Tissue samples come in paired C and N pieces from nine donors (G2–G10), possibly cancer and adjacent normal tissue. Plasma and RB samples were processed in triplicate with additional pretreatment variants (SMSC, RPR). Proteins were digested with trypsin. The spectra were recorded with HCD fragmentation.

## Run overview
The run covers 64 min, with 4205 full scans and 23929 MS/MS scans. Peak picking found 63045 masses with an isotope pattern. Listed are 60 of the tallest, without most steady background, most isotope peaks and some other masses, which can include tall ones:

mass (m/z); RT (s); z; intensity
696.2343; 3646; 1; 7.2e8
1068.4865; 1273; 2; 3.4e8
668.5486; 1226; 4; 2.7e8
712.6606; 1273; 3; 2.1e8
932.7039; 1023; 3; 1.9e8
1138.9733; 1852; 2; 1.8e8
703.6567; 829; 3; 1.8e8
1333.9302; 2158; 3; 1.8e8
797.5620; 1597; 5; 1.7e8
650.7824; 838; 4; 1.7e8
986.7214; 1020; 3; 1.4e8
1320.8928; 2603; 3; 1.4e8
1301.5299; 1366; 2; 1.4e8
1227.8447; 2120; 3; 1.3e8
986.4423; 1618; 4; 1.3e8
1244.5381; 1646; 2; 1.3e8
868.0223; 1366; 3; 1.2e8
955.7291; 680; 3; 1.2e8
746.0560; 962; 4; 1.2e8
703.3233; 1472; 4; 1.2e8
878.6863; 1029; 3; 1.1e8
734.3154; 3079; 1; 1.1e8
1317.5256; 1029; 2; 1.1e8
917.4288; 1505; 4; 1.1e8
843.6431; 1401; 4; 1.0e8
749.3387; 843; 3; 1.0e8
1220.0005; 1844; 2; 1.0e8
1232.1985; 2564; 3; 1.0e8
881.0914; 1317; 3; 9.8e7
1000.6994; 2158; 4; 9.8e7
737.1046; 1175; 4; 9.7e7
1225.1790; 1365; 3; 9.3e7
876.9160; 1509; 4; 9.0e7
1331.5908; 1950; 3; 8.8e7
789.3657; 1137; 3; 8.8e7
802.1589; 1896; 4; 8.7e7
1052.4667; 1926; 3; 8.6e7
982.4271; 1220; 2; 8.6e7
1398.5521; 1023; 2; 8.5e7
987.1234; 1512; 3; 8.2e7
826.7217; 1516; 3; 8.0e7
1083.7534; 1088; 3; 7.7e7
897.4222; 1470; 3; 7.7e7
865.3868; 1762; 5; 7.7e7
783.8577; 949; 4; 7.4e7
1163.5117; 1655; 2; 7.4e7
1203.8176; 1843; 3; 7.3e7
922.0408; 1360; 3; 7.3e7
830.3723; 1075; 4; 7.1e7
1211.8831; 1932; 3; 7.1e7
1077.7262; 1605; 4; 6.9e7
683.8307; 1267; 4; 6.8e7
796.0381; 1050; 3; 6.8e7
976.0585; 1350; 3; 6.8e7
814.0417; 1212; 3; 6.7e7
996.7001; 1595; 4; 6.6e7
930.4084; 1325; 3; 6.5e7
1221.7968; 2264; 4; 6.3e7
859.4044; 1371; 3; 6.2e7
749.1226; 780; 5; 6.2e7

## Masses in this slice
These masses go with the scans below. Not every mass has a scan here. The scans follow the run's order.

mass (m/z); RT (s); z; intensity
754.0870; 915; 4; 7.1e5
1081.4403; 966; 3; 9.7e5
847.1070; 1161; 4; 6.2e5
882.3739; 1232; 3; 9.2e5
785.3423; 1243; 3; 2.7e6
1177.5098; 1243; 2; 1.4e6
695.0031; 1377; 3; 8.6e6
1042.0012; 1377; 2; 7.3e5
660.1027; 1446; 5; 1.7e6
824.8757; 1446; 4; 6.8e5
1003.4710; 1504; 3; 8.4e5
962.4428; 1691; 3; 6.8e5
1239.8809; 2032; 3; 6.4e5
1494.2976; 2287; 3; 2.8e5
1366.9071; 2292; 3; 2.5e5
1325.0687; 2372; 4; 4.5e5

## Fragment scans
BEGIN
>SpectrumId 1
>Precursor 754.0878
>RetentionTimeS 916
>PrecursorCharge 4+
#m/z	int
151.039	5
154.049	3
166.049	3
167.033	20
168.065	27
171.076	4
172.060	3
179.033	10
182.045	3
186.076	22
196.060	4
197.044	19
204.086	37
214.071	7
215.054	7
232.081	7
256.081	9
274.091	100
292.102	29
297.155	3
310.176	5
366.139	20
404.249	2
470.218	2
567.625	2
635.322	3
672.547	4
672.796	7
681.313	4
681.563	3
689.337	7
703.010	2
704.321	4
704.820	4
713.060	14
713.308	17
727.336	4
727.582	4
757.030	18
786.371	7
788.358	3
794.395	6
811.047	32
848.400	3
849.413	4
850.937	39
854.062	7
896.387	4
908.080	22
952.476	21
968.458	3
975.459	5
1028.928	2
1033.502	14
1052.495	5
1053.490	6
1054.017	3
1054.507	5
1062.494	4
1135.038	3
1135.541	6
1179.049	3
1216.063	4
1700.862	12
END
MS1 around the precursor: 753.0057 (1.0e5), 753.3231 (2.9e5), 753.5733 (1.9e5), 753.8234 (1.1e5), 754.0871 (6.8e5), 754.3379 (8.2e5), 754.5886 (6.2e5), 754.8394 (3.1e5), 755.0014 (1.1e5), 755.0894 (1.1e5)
Putative peptide: not identified

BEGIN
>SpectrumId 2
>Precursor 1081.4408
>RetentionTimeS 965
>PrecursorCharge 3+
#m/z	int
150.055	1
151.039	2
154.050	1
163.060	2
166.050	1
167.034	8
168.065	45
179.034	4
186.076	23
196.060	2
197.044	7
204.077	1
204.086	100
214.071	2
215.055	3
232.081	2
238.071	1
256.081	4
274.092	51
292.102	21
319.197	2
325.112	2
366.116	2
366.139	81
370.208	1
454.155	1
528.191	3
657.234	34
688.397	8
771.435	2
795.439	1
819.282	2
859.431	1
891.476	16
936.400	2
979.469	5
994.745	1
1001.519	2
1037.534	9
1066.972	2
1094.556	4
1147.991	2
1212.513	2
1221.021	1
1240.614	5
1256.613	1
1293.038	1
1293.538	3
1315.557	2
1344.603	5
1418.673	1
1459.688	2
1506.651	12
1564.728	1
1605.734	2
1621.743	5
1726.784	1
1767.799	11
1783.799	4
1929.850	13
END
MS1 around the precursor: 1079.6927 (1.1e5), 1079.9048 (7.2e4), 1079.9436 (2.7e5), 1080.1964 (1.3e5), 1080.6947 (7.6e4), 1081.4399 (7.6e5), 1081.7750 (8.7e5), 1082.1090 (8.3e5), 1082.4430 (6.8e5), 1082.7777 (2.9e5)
Putative peptide: none found

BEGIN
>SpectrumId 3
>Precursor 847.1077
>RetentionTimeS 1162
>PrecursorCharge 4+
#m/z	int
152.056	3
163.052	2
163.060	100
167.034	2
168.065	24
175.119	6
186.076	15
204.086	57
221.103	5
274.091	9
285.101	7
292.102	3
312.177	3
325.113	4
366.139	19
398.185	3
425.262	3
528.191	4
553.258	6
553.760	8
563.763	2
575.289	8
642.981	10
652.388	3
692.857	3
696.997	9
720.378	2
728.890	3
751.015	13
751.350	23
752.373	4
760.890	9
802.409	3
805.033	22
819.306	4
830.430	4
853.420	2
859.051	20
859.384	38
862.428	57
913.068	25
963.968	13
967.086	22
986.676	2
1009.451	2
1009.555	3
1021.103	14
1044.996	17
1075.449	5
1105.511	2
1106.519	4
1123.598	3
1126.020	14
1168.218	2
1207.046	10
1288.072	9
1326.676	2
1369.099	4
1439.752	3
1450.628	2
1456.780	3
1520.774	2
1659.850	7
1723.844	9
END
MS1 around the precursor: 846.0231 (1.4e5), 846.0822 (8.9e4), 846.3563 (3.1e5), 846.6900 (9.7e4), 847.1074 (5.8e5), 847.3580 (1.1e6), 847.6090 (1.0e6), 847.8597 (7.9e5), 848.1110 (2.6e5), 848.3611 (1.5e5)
Putative peptide: M(+15.99)HLNGSNVQVLHR with an N-glycan of about 1865 Da, composition not settled
Reliability: very likely, 90%
Assignments: HexNAc oxonium 204.086, Y1++ 862.428, HexNAc-2H2O oxonium 168.065, Y4+++ M+1 751.350, Y5+++ 805.033, HexHexNAc oxonium 366.139, Y3++ 1044.996, HexNAc-H2O oxonium 186.076, Y4++ 1126.020, Y4+++ 751.015, Y2++ 963.968, Y2+++ 642.981, Y5++ 1207.046, Y0++ 760.890, Y3+++ 696.997, Y1 1723.844, Y1+++ 575.289, b2 285.101, y1 175.119, b2-CH4SO 221.103, Hex2HexNAc oxonium 528.191, y10 1123.598, y3 425.262, y2 312.177, y9 1009.555, b3 398.185, y5 652.388, Y0 1520.774

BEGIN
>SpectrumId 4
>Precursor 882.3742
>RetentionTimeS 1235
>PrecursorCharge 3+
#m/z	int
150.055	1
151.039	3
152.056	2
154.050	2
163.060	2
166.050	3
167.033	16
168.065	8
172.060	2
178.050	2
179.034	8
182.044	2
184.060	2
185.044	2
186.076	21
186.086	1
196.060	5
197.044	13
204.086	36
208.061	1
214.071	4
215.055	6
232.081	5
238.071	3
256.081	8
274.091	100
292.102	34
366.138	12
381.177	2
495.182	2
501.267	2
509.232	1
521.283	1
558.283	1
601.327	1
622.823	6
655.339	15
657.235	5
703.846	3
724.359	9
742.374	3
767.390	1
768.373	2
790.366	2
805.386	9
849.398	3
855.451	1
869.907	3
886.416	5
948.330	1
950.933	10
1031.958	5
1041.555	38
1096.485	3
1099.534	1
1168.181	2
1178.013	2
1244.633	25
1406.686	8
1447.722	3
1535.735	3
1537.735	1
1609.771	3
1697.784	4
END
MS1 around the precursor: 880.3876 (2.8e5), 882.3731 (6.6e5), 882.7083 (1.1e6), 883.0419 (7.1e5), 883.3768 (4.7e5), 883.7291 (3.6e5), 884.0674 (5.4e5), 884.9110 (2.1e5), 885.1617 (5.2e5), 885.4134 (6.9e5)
Putative peptide: VSLSPGPEQK plus O-linked sugar of composition HexNAc2Hex2NeuAc3 (+1603.551 Da), site not determined
Reliability: very likely, 90%
Assignments: NeuAc-H2O oxonium 274.091, Y0 1041.555, HexNAc oxonium 204.086, NeuAc oxonium 292.102, Y1 1244.633, HexNAc-H2O oxonium 186.076, y6 655.339, HexHexNAc oxonium 366.138, y7-H2O 724.359, HexNAc-2H2O oxonium 168.065, Y1++ 622.823, HexHexNAcNeuAc oxonium 657.235, y7 742.374, y4 501.267, int. PGPE 381.177, y5 558.283, int. PGPEQ 509.232, Y0++ 521.283, b8 767.390, y8 855.451

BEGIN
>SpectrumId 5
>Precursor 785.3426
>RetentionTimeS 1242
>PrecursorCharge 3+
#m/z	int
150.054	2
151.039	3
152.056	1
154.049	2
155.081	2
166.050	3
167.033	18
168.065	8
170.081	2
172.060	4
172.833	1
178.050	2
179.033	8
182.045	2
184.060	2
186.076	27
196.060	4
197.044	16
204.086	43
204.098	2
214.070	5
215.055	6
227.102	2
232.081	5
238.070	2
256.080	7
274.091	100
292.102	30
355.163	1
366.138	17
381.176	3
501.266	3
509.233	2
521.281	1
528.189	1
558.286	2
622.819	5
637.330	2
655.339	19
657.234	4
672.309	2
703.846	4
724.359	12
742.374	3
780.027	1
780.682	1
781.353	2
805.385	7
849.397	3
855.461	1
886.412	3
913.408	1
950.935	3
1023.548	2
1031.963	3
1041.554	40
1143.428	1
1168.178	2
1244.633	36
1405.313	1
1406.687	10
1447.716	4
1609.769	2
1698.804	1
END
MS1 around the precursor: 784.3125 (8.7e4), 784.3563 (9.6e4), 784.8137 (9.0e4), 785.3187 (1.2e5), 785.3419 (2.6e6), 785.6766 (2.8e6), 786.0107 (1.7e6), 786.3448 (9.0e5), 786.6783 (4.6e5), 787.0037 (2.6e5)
Putative peptide: VSLSPGPEQK with O-linked sugar of composition HexNAc2Hex2NeuAc2 (+1312.455 Da) (unlocalised)
Reliability: very likely, 90%
Assignments: NeuAc-H2O oxonium 274.091, HexNAc oxonium 204.086, Y0 1041.554, Y1 1244.633, NeuAc oxonium 292.102, HexNAc-H2O oxonium 186.076, y6 655.339, HexHexNAc oxonium 366.138, y7-H2O 724.359, HexNAc-2H2O oxonium 168.065, Y1++ 622.819, HexHexNAcNeuAc oxonium 657.234, y4 501.266, y7 742.374, int. PGPE 381.176, y6-H2O 637.330, int. PE 227.102, int. PG 155.081, y5 558.286, int. PGPEQ 509.233, Y0++ 521.281, Hex2HexNAc oxonium 528.189, y8 855.461, int. PEQ 355.163

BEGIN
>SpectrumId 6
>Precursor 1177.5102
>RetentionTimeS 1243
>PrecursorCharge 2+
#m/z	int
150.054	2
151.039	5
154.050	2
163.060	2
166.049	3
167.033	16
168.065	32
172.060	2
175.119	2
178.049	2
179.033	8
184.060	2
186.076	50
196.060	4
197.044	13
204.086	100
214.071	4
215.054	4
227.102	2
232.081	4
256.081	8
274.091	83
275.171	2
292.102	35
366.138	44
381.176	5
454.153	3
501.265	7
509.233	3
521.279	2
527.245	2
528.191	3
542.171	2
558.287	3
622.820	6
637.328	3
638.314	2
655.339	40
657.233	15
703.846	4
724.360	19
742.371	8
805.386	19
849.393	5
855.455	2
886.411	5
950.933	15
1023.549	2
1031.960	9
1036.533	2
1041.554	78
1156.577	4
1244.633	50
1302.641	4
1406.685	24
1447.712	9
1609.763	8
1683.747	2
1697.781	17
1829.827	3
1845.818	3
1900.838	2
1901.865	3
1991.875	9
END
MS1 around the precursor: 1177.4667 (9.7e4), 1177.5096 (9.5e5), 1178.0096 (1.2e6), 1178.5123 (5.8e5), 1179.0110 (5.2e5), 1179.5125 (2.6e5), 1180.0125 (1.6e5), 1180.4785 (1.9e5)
Putative peptide: VSLSPGPEQK + O-linked sugar of composition HexNAc2Hex2NeuAc2 (+1312.455 Da) (site open)
Reliability: very likely, 90%
Assignments: HexNAc oxonium 204.086, NeuAc-H2O oxonium 274.091, Y0 1041.554, HexNAc-H2O oxonium 186.076, Y1 1244.633, HexHexNAc oxonium 366.138, y6 655.339, NeuAc oxonium 292.102, HexNAc-2H2O oxonium 168.065, y7-H2O 724.360, HexHexNAcNeuAc oxonium 657.233, y7 742.371, y4 501.265, Y1++ 622.820, int. PGPE 381.176, y6-H2O 637.328, int. PGPEQ 509.233, Hex2HexNAc oxonium 528.191, y5 558.287, y8 855.455, Y0++ 521.279, y2 275.171, y6-NH3 638.314, int. PE 227.102

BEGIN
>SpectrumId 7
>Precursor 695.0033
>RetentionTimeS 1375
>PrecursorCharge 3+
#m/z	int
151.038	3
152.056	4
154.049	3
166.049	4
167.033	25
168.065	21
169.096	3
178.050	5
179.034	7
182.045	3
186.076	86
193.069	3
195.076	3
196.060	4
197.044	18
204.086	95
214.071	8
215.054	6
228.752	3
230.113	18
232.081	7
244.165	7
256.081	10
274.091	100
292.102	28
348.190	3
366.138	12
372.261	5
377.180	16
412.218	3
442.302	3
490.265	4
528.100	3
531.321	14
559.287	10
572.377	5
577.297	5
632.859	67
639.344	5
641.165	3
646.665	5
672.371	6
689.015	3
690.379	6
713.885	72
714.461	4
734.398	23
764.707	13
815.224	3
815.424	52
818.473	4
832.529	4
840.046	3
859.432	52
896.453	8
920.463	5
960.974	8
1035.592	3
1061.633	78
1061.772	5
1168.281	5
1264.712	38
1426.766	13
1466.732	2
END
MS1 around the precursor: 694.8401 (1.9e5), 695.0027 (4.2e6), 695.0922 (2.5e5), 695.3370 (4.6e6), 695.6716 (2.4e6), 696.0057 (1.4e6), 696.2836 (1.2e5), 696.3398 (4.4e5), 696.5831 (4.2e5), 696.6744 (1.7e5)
Putative peptide: TQFISLKPK, carrying O-linked sugar of composition HexNAc2Hex2NeuAc1 (+1021.360 Da) at an undetermined site
Reliability: very likely, 90%
Assignments: NeuAc-H2O oxonium 274.091, HexNAc oxonium 204.086, HexNAc-H2O oxonium 186.076, Y0 1061.633, Y1++ 632.859, Y1 1264.712, NeuAc oxonium 292.102, HexNAc-2H2O oxonium 168.065, b2 230.113, b3 377.180, Y0++ 531.321, HexHexNAc oxonium 366.138, b5-H2O 559.287, y2 244.165, b6-H2O 672.371, b6 690.379, y3 372.261, y5 572.377, b5 577.297, b4 490.265, b7 818.473, y7 832.529, int. ISLK 442.302, int. FIS 348.190

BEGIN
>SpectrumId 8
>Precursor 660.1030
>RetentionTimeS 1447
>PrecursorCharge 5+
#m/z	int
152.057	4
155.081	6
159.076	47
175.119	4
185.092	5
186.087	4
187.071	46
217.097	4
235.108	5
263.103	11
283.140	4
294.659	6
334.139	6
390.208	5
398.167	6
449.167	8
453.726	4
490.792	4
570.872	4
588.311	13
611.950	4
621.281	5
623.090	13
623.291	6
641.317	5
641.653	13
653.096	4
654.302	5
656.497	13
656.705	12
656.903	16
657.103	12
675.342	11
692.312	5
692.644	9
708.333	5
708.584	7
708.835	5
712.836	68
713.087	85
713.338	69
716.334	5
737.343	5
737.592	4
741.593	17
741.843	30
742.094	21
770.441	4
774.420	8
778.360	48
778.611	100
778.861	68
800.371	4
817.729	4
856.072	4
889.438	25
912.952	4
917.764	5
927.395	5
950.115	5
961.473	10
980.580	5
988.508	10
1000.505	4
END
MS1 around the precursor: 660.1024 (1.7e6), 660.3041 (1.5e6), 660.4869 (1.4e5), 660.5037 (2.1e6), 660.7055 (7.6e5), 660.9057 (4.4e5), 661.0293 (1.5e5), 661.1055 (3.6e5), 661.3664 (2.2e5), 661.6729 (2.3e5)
Putative peptide: GEFDPGQDTYQHPPKDSSGQHVDVSPTSQR
Reliability: near certain, 99%
Assignments: a2 159.076, b2 187.071, y8 889.438, parent-NH3^5 M+1 656.903, y5 588.311, parent-H2O^5 656.497, parent-NH3^5 656.705, parent-NH3^5 M+2 657.103, y6 675.342, y18++ 961.473, y9 988.508, b4 449.167, int. DPGQ 398.167, b3 334.139, y5++ 294.659, y18+++ 641.317, y26+++ 950.115, y25+++ 917.764, y3 390.208, y15++ 800.371, int. PGQ 283.140, y17++ 912.952, y23+++ 856.072, y1 175.119, y22+++ 817.729

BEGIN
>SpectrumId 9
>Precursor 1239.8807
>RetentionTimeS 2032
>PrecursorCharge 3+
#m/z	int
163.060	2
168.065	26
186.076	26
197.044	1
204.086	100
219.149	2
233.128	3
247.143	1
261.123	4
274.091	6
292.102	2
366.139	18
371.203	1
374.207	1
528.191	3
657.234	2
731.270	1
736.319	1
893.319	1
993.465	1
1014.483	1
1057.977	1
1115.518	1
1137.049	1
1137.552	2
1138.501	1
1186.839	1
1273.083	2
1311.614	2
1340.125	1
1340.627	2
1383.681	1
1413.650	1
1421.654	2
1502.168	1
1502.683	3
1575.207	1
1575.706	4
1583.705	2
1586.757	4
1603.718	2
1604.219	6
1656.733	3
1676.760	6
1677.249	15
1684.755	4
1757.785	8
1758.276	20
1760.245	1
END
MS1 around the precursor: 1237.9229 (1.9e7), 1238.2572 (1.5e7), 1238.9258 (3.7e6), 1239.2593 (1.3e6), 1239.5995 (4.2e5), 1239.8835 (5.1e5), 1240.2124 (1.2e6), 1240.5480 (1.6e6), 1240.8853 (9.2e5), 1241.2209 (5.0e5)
Putative peptide: unidentified

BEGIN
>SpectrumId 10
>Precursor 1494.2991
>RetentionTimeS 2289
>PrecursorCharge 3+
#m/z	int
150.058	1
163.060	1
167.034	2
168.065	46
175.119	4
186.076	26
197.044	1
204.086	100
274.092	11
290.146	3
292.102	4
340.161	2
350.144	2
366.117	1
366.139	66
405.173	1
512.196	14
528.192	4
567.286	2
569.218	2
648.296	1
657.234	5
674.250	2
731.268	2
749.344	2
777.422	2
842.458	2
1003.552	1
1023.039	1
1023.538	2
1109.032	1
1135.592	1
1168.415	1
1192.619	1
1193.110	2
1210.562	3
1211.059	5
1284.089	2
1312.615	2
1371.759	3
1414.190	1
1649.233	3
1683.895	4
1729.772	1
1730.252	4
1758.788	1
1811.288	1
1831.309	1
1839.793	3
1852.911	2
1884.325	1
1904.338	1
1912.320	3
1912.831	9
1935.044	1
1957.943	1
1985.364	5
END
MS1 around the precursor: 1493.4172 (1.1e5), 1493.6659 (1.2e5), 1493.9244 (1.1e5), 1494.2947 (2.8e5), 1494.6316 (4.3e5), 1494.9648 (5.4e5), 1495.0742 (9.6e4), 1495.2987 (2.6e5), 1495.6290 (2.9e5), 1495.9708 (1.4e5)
Putative peptide: SLGSGGSVSQLFSN(+2262.81)FTGSVDDR selected as M+1
Reliability: very likely, 90%
Assignments: HexNAc oxonium 204.086, HexHexNAc oxonium 366.139, HexNAc-2H2O oxonium 168.065, HexNAc-H2O oxonium 186.076, HexHexNAcFuc oxonium 512.196, NeuAc-H2O oxonium 274.092, HexHexNAcNeuAc oxonium 657.234, Y1++ M+1 1211.059, NeuAc oxonium 292.102, Hex2HexNAc oxonium 528.192, y1 175.119, Y1++ 1210.562, y2 290.146, y7 749.344, Y0++ 1109.032, y6 648.296, y3 405.173

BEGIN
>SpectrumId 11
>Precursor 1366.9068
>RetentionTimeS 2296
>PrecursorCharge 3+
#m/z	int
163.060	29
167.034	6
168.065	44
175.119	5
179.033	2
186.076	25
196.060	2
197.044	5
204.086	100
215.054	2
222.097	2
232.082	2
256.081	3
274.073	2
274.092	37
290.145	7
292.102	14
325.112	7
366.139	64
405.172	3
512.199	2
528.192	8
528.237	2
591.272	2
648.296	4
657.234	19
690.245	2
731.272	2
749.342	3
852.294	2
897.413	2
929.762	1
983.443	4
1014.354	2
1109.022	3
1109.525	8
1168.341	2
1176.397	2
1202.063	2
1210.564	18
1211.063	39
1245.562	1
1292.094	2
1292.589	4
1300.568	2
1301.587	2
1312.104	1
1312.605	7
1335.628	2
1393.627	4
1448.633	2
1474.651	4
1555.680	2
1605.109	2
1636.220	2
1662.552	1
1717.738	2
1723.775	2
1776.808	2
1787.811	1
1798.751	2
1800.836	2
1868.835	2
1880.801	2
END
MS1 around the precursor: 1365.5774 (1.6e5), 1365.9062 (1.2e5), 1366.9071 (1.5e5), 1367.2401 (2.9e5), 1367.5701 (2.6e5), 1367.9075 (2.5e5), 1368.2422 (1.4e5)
Putative peptide: SLGSGGSVSQLFSNFTGSVDDR plus an N-glycan near 1882 Da; its composition is open
Reliability: very likely, 90%
Assignments: HexNAc oxonium 204.086, HexHexNAc oxonium 366.139, HexNAc-2H2O oxonium 168.065, Y1++ M+1 1211.063, NeuAc-H2O oxonium 274.092, HexNAc-H2O oxonium 186.076, HexHexNAcNeuAc oxonium 657.234, Y1++ 1210.564, NeuAc oxonium 292.102, Hex2HexNAc oxonium 528.192, y2 290.145, y1 175.119, y6 648.296, y7 749.342, y3 405.172, Y0++ 1109.022, y5 591.272, b7-H2O 528.237, HexHexNAcFuc oxonium 512.199, Y2++ 1312.104

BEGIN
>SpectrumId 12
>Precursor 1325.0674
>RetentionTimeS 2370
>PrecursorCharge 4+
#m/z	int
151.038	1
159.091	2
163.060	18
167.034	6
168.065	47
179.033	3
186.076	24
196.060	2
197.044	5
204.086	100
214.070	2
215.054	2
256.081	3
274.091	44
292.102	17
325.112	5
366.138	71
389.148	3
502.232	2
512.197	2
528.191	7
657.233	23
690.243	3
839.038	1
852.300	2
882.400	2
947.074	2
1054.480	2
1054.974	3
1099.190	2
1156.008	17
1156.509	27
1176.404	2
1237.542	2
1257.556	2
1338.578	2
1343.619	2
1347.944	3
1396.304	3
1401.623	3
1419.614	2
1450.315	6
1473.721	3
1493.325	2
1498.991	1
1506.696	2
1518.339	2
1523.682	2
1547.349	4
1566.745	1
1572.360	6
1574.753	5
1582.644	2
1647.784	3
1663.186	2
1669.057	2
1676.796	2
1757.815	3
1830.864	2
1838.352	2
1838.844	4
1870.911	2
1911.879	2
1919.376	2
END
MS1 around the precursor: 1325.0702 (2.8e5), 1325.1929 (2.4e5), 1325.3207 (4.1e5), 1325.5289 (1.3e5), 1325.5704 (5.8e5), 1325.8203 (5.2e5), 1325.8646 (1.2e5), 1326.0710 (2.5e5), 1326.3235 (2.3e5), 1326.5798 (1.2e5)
Putative peptide: not identified

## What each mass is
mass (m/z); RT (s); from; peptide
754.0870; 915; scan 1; unknown
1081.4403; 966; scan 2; unknown
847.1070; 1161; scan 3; M(+15.99)HLNGSNVQVLHR, glycosylated (about 1865 Da of glycan, composition uncertain)
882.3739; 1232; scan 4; VSLSPGPEQK + O-linked sugar of composition HexNAc2Hex2NeuAc3 (+1603.551 Da) (site open)
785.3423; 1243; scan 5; VSLSPGPEQK + O-linked sugar of composition HexNAc2Hex2NeuAc2 (+1312.455 Da) (site open)
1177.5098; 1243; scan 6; VSLSPGPEQK, carrying O-linked sugar of composition HexNAc2Hex2NeuAc2 (+1312.455 Da) at an undetermined site
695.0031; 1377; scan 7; TQFISLKPK, carrying O-linked sugar of composition HexNAc2Hex2NeuAc1 (+1021.360 Da) at an undetermined site
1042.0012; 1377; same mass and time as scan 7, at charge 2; TQFISLKPK, carrying O-linked sugar of composition HexNAc2Hex2NeuAc1 (+1021.360 Da) at an undetermined site
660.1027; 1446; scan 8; GEFDPGQDTYQHPPKDSSGQHVDVSPTSQR
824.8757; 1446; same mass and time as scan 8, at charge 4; GEFDPGQDTYQHPPKDSSGQHVDVSPTSQR
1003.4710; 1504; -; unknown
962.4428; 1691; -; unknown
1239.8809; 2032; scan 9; unknown
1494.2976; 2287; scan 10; SLGSGGSVSQLFSN(+2262.81)FTGSVDDR selected as M+1
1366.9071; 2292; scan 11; SLGSGGSVSQLFSNFTGSVDDR carrying about 1882 Da of N-glycan of unsettled composition
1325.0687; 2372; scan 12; unknown